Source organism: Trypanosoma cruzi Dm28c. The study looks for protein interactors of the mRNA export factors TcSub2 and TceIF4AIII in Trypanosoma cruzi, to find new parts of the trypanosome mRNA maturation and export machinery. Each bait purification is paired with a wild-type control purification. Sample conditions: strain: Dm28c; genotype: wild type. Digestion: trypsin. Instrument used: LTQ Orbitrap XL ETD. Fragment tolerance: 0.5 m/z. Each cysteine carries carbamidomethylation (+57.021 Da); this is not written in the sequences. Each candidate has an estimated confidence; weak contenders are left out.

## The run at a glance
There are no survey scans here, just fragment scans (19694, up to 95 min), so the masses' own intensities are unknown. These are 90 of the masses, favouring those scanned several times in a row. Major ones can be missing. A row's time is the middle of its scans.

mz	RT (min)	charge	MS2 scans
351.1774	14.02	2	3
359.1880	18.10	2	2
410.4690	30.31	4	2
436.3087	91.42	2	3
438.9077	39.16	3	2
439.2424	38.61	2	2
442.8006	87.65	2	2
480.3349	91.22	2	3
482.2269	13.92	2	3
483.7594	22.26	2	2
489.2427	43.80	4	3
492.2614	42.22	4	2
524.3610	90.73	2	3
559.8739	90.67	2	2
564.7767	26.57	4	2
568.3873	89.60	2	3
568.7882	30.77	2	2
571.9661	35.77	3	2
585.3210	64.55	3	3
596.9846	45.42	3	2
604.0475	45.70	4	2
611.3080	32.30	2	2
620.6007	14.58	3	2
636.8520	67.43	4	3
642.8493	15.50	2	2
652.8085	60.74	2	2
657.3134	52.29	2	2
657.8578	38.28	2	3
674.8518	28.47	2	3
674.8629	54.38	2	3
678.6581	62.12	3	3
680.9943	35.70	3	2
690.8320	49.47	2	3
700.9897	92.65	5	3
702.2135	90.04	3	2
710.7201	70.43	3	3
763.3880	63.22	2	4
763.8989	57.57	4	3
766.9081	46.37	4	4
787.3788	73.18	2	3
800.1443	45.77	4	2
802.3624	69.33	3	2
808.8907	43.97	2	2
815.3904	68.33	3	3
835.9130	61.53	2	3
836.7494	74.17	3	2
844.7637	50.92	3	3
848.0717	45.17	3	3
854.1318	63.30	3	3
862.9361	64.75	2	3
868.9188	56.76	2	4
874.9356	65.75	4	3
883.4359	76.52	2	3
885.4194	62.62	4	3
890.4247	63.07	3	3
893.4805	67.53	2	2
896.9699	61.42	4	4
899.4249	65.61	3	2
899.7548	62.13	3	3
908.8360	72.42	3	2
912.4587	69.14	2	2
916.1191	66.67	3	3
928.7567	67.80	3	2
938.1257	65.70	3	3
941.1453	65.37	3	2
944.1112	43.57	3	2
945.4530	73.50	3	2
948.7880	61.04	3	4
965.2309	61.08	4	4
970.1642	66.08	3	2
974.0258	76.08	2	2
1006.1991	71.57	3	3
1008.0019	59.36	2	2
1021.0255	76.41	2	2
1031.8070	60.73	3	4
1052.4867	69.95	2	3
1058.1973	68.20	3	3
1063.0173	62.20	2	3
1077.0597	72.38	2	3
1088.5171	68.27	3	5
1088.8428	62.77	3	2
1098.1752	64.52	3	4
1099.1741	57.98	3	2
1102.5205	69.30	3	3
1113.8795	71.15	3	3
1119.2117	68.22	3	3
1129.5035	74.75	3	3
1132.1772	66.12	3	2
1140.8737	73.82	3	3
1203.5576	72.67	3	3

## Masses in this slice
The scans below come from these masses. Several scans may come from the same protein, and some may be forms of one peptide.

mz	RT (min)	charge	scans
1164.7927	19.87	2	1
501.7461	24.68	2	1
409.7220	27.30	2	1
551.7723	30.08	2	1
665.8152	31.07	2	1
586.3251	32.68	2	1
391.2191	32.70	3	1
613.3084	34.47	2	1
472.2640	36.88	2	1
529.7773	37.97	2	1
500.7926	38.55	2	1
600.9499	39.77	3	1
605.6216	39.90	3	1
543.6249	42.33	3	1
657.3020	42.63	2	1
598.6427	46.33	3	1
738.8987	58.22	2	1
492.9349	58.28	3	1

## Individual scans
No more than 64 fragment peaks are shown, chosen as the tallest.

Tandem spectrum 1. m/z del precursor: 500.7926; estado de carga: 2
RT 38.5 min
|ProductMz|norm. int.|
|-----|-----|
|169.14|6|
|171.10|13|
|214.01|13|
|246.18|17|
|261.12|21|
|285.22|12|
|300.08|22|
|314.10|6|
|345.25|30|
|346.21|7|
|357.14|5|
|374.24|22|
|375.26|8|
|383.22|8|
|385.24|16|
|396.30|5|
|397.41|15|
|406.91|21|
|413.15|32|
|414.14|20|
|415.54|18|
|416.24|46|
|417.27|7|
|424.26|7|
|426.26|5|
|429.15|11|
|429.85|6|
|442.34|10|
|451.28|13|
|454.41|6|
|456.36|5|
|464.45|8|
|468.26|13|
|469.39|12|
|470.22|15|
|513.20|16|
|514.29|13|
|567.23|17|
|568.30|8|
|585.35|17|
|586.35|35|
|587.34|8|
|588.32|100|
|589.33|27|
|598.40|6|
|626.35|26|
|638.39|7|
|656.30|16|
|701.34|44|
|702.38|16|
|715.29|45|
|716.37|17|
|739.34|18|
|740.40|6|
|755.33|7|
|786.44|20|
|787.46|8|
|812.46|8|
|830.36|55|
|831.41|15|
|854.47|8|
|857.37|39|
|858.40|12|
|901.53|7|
Fragment annotation:
246.18 y2 +AR
345.25 y3 +V
416.24 y4 +A
588.32 y6 +TA
701.34 y7 +L
830.36 y8 +E
901.53 y9 +A
451.28 y9^2
171.10 b2 +VA
300.08 b3 +E
413.15 b4 +L
585.35 b6 +TA
656.30 b7 +A
755.33 b8 +V
470.22 y5-NH3
812.46 y8-H2O
567.23 b6-H2O
638.39 b7-H2O
385.24 a4
417.27 y4 isotope
568.30 b6-H2O isotope
589.33 y6 isotope
702.38 y7 isotope
831.41 y8 isotope
Ranked matches:
- VAELTAAVAR, probability 99%

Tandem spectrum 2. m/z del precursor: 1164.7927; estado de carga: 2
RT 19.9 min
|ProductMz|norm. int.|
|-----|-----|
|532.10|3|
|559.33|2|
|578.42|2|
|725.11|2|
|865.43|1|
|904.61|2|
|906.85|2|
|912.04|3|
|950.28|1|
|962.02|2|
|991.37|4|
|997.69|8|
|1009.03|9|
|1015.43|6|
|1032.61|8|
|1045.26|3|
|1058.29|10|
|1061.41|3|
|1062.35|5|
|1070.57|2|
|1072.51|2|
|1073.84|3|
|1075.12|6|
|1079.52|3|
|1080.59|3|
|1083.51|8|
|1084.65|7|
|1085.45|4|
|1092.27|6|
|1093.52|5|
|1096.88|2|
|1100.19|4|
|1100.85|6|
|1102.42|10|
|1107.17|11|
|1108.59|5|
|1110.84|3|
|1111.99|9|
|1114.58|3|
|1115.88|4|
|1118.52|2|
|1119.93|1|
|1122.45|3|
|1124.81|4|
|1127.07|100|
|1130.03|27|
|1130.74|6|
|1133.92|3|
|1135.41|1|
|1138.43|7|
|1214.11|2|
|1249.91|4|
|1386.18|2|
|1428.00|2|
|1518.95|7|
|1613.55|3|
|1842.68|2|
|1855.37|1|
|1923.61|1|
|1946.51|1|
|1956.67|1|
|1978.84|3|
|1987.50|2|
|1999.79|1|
Fragment annotation: nothing assigned
Ranked matches: unidentified

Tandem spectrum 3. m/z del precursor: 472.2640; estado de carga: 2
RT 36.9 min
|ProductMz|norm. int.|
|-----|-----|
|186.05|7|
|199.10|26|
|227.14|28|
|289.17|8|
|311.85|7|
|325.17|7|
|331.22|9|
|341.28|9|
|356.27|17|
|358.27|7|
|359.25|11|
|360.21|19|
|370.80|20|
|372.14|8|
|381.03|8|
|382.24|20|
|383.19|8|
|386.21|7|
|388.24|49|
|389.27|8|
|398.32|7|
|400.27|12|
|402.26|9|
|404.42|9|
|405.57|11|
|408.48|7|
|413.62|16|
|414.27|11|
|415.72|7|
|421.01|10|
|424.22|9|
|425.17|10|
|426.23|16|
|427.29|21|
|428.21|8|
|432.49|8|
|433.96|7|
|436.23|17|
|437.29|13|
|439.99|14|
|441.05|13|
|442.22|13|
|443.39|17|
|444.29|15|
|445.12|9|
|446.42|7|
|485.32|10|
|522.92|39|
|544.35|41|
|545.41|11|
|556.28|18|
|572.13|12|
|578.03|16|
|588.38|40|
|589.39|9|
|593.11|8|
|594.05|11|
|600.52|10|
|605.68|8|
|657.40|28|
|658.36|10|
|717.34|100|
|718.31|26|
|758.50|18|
Fragment annotation:
331.22 y3 +GRV
388.24 y4 +G
588.38 y6 +EA
717.34 y7 +E
359.25 y7^2
415.72 y8^2 +L
227.14 b2 +LL
356.27 b3 +E
485.32 b4 +E
556.28 b5 +A
199.10 a2
389.27 y4 isotope
589.39 y6 isotope
718.31 y7 isotope
Ranked matches:
- LLEEAGGRV, probability 99%

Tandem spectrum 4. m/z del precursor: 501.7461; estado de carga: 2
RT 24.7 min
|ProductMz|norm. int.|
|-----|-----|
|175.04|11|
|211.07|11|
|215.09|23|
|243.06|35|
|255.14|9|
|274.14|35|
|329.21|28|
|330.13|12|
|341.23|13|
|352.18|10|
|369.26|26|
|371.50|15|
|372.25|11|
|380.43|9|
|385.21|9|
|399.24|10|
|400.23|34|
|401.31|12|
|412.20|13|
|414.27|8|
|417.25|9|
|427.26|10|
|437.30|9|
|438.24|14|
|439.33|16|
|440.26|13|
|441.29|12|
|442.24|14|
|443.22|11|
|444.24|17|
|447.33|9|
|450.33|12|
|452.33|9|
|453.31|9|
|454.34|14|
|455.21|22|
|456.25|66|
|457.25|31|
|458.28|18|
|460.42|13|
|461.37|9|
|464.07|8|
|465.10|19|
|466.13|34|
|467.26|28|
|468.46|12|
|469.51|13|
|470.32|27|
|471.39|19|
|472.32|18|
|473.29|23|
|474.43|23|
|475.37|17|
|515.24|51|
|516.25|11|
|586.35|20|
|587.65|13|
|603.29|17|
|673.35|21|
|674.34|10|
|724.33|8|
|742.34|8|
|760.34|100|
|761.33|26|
Fragment annotation:
175.04 y1 +R
329.21 y3 +PG
400.23 y4 +A
515.24 y5 +D
586.35 y6 +A
673.35 y7 +S
760.34 y8 +S
243.06 b2 +LE
330.13 b3 +S
417.25 b4 +S
603.29 b6 +AD
742.34 y8-H2O
399.24 b4-H2O
215.09 a2 or y2-NH3
401.31 y4 isotope
516.25 y5 isotope
761.33 y8 isotope
Ranked matches:
- LESSADAPGR, probability 99%

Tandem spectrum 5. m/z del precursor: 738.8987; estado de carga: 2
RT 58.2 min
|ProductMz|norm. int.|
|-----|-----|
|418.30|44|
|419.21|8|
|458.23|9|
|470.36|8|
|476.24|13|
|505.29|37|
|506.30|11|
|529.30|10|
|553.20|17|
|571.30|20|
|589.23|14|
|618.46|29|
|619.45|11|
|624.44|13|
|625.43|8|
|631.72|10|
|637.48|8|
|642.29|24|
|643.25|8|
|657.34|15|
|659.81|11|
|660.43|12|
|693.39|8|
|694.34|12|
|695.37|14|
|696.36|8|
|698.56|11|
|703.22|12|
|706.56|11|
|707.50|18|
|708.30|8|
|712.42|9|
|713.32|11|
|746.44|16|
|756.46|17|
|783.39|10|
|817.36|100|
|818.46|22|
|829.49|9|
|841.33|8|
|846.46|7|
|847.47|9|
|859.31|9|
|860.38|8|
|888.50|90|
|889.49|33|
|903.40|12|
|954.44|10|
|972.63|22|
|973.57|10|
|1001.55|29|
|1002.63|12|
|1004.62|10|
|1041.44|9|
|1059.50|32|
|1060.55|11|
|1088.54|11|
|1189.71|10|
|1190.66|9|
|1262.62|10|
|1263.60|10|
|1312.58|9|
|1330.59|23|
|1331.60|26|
Fragment annotation:
418.30 y4
505.29 y5 +S
618.46 y6 +L
746.44 y7 +Q
817.36 y8 +A
888.50 y9 +A
1001.55 y10 +L
1088.54 y11 +S
1189.71 y12 +T
659.81 y13^2 +E
695.37 y14^2 +A
476.24 b5
589.23 b6 +L
859.31 b9 +AAQ
972.63 b10 +L
1059.50 b11 +S
1330.59 b14 +SAL
458.23 b5-H2O
571.30 b6-H2O
642.29 b7-H2O
713.32 b8-H2O
841.33 b9-H2O
954.44 b10-H2O
1041.44 b11-H2O
1312.58 b14-H2O
419.21 y4 isotope
506.30 y5 isotope
619.45 y6 isotope
818.46 y8 isotope
889.49 y9 isotope
973.57 b10 isotope
1002.63 y10 isotope
1060.55 b11 isotope
1190.66 y12 isotope
Ranked matches:
- SAETSLAAQLSSALK, probability 99%

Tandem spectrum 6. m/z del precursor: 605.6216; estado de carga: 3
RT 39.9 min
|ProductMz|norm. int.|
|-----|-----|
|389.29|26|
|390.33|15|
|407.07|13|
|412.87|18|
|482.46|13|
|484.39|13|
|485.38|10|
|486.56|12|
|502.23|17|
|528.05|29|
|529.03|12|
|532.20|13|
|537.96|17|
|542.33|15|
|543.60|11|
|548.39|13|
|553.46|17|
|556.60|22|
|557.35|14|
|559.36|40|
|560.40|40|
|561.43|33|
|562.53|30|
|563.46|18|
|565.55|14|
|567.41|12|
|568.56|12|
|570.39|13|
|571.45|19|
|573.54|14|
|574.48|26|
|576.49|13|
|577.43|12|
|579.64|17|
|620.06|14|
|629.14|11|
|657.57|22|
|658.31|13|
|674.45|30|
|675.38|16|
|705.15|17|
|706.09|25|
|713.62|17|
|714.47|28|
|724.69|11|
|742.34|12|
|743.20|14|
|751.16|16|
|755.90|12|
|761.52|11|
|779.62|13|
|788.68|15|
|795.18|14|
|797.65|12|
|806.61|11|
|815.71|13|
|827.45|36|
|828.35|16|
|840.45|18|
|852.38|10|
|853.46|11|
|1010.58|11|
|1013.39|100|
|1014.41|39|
Fragment annotation:
389.29 y3 +TLR
502.23 y4 +L
559.36 y5 +G
674.45 y6 +D
761.52 y7 +S
482.46 y9^2 +DS
852.38 b8
528.05 b10^2 +DS
571.45 b11^2 +S
484.39 b9^2 or y4-H2O
675.38 y6 isotope
Ranked matches:
- EAQTAHDVDSSDGLTLR, probability 99%

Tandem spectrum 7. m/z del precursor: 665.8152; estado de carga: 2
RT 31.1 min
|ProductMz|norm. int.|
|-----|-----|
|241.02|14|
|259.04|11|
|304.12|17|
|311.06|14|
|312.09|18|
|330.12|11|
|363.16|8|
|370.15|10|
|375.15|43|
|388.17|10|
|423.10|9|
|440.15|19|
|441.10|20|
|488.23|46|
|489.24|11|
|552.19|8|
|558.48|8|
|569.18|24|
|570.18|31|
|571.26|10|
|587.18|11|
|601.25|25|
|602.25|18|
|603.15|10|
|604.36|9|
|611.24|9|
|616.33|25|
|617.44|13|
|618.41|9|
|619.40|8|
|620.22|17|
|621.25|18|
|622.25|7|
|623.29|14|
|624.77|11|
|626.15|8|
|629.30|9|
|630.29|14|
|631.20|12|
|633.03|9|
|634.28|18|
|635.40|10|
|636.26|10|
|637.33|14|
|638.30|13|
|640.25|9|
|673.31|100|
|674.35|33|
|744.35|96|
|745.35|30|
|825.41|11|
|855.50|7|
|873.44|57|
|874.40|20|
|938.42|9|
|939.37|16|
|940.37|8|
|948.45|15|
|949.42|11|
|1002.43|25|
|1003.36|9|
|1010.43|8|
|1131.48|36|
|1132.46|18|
Fragment annotation:
304.12 y2 +ER
375.15 y3 +A
488.23 y4 +L
616.33 y5 +Q
673.31 y6 +G
744.35 y7 +A
873.44 y8 +E
1002.43 y9 +E
1131.48 y10 +E
587.18 b5
855.50 y8-H2O
311.06 b3-H2O
312.09 b3-NH3
440.15 b4-H2O
441.10 b4-NH3
569.18 b5-H2O
570.18 b5-NH3
640.25 b6-H2O
938.42 b9-H2O
939.37 b9-NH3
1010.43 b10-NH3
489.24 y4 isotope
571.26 b5-NH3 isotope
617.44 y5 isotope
674.35 y6 isotope
745.35 y7 isotope
874.40 y8 isotope
940.37 b9-NH3 isotope
1003.36 y9 isotope
1132.46 y10 isotope
Ranked matches:
- QAEEEAGQLAER, probability 99%

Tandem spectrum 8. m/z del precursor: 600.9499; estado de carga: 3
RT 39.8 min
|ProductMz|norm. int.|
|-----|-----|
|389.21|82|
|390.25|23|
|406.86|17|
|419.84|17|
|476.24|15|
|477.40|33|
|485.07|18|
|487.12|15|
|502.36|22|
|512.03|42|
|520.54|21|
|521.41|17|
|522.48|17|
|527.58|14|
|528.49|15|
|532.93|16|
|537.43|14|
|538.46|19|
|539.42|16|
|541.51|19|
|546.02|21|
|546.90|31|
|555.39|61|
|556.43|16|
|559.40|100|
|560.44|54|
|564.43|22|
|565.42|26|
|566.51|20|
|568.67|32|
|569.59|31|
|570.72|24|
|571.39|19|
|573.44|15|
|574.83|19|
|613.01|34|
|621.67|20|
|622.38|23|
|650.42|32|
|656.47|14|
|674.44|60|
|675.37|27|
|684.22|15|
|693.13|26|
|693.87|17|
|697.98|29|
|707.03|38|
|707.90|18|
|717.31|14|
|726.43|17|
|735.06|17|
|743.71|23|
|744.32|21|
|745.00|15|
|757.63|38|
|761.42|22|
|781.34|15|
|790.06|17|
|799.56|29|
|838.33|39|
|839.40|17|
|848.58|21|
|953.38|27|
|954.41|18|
Fragment annotation:
389.21 y3 +TLR
502.36 y4 +L
559.40 y5 +G
674.44 y6 +D
761.42 y7 +S
487.12 b5
838.33 b8 +HDV
419.84 b8^2
953.38 b9 +D
477.40 b9^2
564.43 b11^2 +SS
621.67 b12^2 +D
650.42 b13^2 +G
707.03 b14^2 +L
757.63 b15^2 +T
555.39 b11-H2O^2
390.25 y3 isotope
675.37 y6 isotope
839.40 b8 isotope
954.41 b9 isotope
Ranked matches:
- DAQTAHDVDSSDGLTLR, probability 99%

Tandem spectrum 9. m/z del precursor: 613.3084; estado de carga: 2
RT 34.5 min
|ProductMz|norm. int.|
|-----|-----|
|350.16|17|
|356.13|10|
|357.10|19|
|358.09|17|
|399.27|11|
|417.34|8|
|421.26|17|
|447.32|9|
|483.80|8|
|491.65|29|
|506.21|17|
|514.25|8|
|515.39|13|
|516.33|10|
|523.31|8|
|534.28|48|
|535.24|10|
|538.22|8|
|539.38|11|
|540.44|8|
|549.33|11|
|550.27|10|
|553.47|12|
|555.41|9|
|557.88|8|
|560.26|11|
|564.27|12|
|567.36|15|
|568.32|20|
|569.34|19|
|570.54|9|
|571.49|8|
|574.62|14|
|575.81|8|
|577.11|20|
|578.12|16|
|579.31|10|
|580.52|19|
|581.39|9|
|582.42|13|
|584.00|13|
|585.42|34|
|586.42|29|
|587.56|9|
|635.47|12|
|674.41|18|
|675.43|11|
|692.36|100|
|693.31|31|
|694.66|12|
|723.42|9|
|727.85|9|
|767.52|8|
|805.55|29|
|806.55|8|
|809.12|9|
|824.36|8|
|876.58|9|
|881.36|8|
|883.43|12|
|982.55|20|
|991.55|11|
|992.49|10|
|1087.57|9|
Fragment annotation:
447.32 y4
635.47 y6 +TS
692.36 y7 +G
805.55 y8 +L
876.58 y9 +A
991.55 y10 +D
350.16 b3 +YAD
421.26 b4 +A
506.21 a5
534.28 y5 or b5
674.41 y7-H2O or b7-H2O
693.31 y7 isotope
806.55 y8 isotope
Ranked matches:
- YADALGTSSVNK, probability 99%

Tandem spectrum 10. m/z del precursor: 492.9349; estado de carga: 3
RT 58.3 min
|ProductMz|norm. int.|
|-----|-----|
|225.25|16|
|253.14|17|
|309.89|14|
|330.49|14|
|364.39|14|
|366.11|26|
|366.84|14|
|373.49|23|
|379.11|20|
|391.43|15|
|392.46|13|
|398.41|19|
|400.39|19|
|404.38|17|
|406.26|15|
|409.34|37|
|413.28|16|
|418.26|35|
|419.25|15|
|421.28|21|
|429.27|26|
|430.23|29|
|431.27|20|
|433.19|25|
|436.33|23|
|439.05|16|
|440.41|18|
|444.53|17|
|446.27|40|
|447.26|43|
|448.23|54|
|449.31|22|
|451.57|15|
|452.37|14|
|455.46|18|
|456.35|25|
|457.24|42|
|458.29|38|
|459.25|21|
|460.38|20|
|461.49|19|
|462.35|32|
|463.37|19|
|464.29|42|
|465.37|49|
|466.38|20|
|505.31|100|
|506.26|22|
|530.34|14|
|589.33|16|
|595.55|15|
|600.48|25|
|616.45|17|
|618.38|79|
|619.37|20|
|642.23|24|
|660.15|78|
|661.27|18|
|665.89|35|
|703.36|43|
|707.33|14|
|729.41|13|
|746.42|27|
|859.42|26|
Same neutral mass as scan 5, at another charge and at about the same time. Recurring here: that scan's b6, b9, y4, y5, y6, y7 and y13^2.
Fragment annotation:
418.26 y4
505.31 y5 +S
618.38 y6 +L
309.89 y6^2
746.42 y7 +Q
409.34 y8^2 +A
595.55 y12^2
660.15 y13^2 +E
589.33 b6
366.11 b8^2 +AA
859.42 b9 +Q
430.23 b9^2
530.34 b11^2 +LS
665.89 b14^2 +SAL
506.26 y5 isotope
619.37 y6 isotope
Ranked matches:
- SAETSLAAQLSSALK, probability 99%

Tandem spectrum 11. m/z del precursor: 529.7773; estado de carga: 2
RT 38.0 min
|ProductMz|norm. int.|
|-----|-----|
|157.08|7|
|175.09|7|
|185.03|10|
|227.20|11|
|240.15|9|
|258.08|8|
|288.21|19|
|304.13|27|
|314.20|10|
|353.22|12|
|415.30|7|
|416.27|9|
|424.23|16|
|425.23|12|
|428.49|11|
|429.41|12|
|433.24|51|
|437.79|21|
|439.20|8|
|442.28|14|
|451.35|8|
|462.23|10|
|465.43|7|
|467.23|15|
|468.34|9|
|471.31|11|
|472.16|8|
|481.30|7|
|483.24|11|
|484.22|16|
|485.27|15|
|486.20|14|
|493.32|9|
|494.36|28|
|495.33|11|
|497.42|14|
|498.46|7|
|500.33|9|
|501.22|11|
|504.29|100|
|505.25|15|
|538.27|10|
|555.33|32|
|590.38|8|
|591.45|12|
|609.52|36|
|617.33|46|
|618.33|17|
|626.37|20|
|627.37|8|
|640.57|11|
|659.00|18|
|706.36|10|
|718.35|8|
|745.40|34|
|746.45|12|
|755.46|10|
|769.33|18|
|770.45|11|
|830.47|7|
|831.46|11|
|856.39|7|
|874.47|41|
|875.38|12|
Fragment annotation:
175.09 y1 +R
304.13 y2 +E
433.24 y3 +E
504.29 y4 +A
617.33 y5 +L
745.40 y6 +Q
874.47 y7 +E
437.79 y7^2
494.36 y8^2 +L
185.03 b2 +AL
314.20 b3 +E
442.28 b4 +Q
555.33 b5 +L
626.37 b6 +A
755.46 b7 +E
415.30 y3-H2O
856.39 y7-H2O
424.23 b4-H2O
538.27 b5-NH3
505.25 y4 isotope
618.33 y5 isotope
627.37 b6 isotope
746.45 y6 isotope
875.38 y7 isotope
Ranked matches:
- ALEQLAEER, probability 99%

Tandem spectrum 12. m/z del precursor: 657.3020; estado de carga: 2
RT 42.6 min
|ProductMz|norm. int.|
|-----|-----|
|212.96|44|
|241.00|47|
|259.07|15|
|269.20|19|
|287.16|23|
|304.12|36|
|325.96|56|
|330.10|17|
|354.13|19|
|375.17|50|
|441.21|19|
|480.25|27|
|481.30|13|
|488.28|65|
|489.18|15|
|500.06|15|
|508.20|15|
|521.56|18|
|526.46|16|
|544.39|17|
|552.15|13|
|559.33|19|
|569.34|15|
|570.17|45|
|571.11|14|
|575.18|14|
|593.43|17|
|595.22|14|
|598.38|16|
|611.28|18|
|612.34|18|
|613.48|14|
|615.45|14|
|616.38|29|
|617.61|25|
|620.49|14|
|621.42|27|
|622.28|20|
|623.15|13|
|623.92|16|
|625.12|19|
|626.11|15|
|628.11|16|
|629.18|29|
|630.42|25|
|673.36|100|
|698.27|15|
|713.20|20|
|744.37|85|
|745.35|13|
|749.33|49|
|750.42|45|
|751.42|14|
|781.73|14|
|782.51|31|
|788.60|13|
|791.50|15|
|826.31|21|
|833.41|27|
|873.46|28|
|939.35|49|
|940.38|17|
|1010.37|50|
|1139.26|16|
Against scan 7, this peptide measures about 17.03 Da lighter. Shared peaks include scan 7's y2, y3, y4, y5, y6, y7 and y8. Shifted by that mass: scan 7's b5 to 570.17.
Fragment annotation:
304.12 y2 +ER
375.17 y3 +A
488.28 y4 +L
616.38 y5 +Q
673.36 y6 +G
744.37 y7 +A
873.46 y8 +E
441.21 b4
570.17 b5 +E
698.27 b7 +AG
826.31 b8 +Q
939.35 b9 +L
1010.37 b10 +A
287.16 y2-NH3
552.15 b5-H2O
489.18 y4 isotope
571.11 b5 isotope
745.35 y7 isotope
940.38 b9 isotope
Ranked matches:
- (-17.03)-QAEEEAGQLAER, probability 99%

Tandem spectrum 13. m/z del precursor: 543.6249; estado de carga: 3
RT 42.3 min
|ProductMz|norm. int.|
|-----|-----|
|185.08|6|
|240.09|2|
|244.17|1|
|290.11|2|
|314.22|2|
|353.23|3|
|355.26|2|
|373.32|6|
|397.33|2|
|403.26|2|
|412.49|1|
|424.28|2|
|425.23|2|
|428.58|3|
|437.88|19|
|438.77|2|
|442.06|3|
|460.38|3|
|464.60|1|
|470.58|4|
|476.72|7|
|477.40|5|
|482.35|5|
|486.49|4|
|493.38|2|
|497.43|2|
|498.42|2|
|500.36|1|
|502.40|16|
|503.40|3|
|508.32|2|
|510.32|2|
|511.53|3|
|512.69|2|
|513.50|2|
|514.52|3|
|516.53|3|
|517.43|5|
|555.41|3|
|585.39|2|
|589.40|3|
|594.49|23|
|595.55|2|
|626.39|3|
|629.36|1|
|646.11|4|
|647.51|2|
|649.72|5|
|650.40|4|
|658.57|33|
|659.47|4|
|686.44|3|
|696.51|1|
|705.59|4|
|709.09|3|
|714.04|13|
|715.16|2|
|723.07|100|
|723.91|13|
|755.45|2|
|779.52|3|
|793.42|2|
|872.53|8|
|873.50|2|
Compared with scan 11, this peptide measures about 570.31 Da heavier. Shared peaks include that scan's b2, b3, b5 and b6. Shifted by that mass, divided by the ion's charge: scan 11's y7^2 to 723.07 (y12^2 here), y8^2 to 779.52 (y13^2 here).
Fragment annotation:
460.38 y4
589.40 y5 +E
437.88 y7^2 +ER
502.40 y8^2 +E
594.49 y10^2 +LA
658.57 y11^2 +Q
723.07 y12^2 +E
779.52 y13^2 +L
185.08 b2 +AL
314.22 b3 +E
555.41 b5 +QL
626.39 b6 +A
714.04 y12-H2O^2
424.28 b4-H2O
Ranked matches:
- ALEQLAEERETLAR, probability 99%

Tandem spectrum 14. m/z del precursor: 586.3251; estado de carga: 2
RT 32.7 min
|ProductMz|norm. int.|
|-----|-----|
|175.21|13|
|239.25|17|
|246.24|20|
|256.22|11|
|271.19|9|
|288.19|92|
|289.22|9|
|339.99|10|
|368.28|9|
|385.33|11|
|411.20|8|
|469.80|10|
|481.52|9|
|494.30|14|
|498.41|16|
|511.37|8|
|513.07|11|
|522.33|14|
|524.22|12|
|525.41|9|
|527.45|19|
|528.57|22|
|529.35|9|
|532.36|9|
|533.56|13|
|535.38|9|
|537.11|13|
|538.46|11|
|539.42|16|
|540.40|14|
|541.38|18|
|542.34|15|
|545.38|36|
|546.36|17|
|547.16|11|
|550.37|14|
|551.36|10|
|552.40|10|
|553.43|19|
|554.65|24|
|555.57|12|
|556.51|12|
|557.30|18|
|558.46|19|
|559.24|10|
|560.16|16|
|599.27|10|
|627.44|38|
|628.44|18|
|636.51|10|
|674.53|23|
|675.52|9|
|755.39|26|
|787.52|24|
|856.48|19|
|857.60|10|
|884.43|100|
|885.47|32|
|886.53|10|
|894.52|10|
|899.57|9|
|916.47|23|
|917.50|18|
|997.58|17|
Fragment annotation:
175.21 y1 +R
288.19 y2 +L
545.38 y4 +QE
674.53 y5 +E
787.52 y6 +L
916.47 y7 +E
256.22 b2 +VR
385.33 b3 +E
498.41 b4 +L
627.44 b5 +E
755.39 b6 +Q
884.43 b7 +E
997.58 b8 +L
271.19 y2-NH3
239.25 b2-NH3
368.28 b3-NH3
546.36 y4 isotope
628.44 b5 isotope
675.52 y5 isotope
885.47 b7 isotope
Ranked matches:
- VRELEQELR, probability 99%

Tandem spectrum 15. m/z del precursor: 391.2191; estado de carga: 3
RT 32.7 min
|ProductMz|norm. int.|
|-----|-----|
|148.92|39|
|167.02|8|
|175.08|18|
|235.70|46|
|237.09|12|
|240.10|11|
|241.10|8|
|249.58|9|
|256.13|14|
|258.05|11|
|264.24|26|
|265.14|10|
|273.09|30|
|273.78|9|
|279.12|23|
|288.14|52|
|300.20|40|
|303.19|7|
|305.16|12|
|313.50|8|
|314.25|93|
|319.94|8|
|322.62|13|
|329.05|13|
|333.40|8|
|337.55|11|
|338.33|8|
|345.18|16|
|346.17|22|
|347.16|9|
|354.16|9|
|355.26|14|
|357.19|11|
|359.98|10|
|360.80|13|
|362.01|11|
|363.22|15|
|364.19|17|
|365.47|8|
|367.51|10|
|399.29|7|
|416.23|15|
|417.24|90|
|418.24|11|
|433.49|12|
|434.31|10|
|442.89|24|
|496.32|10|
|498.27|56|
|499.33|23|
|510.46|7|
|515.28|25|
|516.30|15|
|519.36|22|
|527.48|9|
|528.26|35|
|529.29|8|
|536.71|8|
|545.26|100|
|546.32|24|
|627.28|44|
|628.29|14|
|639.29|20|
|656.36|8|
The same neutral mass as scan 14, at another charge and at about the same time. Shared peaks include that scan's b2, b4, b5, y1, y2 and y4.
Fragment annotation:
175.08 y1 +R
288.14 y2 +L
417.24 y3 +E
545.26 y4 +Q
273.09 y4^2
337.55 y5^2 +E
536.71 y8^2 +REL
256.13 b2 +VR
498.27 b4 +EL
249.58 b4^2
627.28 b5 +E
314.25 b5^2
442.89 b7^2 +QE
399.29 y3-H2O
656.36 y5-H2O
357.19 a3
418.24 y3 isotope
546.32 y4 isotope
628.29 b5 isotope
Ranked matches:
- VRELEQELR, probability 99%

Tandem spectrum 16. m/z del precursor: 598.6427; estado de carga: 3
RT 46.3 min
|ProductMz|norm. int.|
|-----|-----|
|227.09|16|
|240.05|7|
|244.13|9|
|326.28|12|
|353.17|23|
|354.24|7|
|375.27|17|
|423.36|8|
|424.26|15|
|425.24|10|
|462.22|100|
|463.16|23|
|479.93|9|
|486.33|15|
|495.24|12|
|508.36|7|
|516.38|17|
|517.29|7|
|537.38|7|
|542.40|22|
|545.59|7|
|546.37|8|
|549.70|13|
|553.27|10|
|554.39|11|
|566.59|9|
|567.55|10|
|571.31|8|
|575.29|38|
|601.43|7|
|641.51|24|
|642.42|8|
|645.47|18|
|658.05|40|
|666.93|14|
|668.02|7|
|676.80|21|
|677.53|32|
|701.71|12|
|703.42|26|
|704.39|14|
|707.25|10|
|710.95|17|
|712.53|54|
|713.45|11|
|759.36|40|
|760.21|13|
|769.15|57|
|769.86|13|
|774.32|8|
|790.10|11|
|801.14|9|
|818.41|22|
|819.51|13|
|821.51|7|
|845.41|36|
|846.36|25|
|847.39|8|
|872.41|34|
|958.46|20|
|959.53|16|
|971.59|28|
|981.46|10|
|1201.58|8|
Fragment annotation:
375.27 y3 +AER
462.22 y4 +S
575.29 y5 +L
703.42 y6 +Q
818.41 y7 +D
641.51 y12^2
676.80 y13^2 +A
712.53 y14^2 +A
769.15 y15^2 +L
546.37 b11^2
666.93 b13^2 +QL
240.05 b2-H2O
353.17 b3-H2O
424.26 b4-H2O
495.24 b5-H2O
774.32 b8-H2O
845.41 b9-H2O
423.36 b9-H2O^2
479.93 b10-H2O^2
1201.58 b12-H2O
601.43 b12-H2O^2
658.05 b13-H2O^2
463.16 y4 isotope
819.51 y7 isotope
846.36 b9-H2O isotope
Ranked matches:
- EQLAAAHAAIDQLSAER, probability 99%

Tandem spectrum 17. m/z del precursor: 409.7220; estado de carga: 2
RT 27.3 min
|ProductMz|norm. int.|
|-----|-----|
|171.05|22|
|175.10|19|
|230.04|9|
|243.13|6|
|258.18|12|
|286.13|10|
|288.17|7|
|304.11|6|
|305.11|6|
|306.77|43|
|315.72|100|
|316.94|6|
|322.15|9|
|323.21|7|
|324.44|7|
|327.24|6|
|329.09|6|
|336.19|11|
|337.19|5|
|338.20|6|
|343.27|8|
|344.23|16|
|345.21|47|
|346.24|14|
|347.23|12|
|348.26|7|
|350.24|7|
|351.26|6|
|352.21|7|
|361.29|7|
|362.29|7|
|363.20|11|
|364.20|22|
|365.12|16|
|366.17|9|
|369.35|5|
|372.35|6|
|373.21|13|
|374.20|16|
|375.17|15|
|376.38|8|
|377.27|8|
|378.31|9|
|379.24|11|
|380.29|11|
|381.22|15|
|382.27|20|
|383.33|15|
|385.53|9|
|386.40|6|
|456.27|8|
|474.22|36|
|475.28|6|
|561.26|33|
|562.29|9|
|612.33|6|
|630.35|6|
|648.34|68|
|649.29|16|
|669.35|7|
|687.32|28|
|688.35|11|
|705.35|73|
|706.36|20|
Fragment annotation:
175.10 y1 +R
288.17 y2 +L
474.22 y4 +EG
561.26 y5 +S
648.34 y6 +S
705.35 y7 +G
171.05 b2 +IG
258.18 b3 +S
630.35 y6-H2O
687.32 y7-H2O
345.21 y3 or b4
475.28 y4 isotope
562.29 y5 isotope
649.29 y6 isotope
706.36 y7 isotope
Ranked matches:
- IGSSEGLR, probability 90%
- IGSSEGIR, probability 10%
These differ only by I and L, which have the same mass.

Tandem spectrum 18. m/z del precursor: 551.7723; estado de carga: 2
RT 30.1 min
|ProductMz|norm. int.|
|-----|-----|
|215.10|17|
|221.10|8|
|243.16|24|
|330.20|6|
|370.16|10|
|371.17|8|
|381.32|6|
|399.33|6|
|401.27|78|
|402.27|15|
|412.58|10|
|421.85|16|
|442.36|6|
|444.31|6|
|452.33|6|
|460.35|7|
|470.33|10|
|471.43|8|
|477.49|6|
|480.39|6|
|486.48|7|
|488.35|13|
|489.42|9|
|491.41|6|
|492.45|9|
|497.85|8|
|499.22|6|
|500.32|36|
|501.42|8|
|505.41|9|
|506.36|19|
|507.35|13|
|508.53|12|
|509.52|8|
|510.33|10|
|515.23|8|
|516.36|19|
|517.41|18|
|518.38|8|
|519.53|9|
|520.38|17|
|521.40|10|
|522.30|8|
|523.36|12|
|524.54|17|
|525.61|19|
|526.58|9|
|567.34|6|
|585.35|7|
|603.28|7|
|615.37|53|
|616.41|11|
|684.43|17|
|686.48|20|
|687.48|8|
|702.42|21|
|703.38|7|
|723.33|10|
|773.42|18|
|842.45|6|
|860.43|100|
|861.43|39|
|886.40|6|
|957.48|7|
Fragment annotation:
401.27 y3 +PER
500.32 y4 +V
615.37 y5 +D
686.48 y6 +A
773.42 y7 +S
860.43 y8 +S
243.16 b2 +LE
330.20 b3 +S
488.35 b5 +SA
603.28 b6 +D
702.42 b7 +V
842.45 y8-H2O
399.33 b4-H2O
470.33 b5-H2O
585.35 b6-H2O
684.43 b7-H2O
215.10 a2
460.35 a5
402.27 y3 isotope
501.42 y4 isotope
616.41 y5 isotope
687.48 y6 isotope
703.38 b7 isotope
861.43 y8 isotope
Ranked matches:
- LESSADVPER, probability 99%

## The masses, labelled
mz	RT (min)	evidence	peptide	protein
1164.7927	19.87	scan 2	unlabelled	-
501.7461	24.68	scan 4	LESSADAPGR	a variant or close relative of Putative NUP-1 protein (A0A2V2VSZ9)
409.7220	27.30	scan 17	IGSSEGLR	Putative NUP-1 protein (A0A2V2VSZ9)
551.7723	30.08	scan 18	LESSADVPER	Putative NUP-1 protein (A0A2V2VSZ9)
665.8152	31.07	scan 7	QAEEEAGQLAER	Putative NUP-1 protein (A0A2V2VSZ9)
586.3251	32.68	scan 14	VRELEQELR	Putative NUP-1 protein (A0A2V2VSZ9)
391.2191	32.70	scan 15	VRELEQELR	Putative NUP-1 protein (A0A2V2VSZ9)
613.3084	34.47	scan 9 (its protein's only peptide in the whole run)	YADALGTSSVNK	PX domain-containing protein (V5BMA1) (rests on one peptide)
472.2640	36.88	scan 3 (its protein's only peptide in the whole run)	LLEEAGGRV	Uncharacterized protein (V5BBG1) (rests on one peptide)
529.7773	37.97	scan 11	ALEQLAEER	Putative NUP-1 protein (A0A2V2VSZ9)
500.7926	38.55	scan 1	VAELTAAVAR	Putative NUP-1 protein (A0A2V2VSZ9)
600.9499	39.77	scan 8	DAQTAHDVDSSDGLTLR	Putative NUP-1 protein (A0A2V2VSZ9)
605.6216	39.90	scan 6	EAQTAHDVDSSDGLTLR	a variant or close relative of Putative NUP-1 protein (A0A2V2VSZ9)
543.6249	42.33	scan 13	ALEQLAEERETLAR	Putative NUP-1 protein (A0A2V2VSZ9)
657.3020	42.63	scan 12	(-17.03)-QAEEEAGQLAER	Putative NUP-1 protein (A0A2V2VSZ9)
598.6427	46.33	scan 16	EQLAAAHAAIDQLSAER	Putative NUP-1 protein (A0A2V2VSZ9)
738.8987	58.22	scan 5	SAETSLAAQLSSALK	Putative NUP-1 protein (A0A2V2VSZ9)
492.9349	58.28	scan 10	SAETSLAAQLSSALK	Putative NUP-1 protein (A0A2V2VSZ9)

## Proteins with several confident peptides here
- Scans 1, 4, 5, 6, 7, 8, 10, 11, 12, 13, 14, 15, 16, 17 and 18: 12 peptides of Putative NUP-1 protein (C4B63_9g272, A0A2V2VSZ9) or of its close relatives.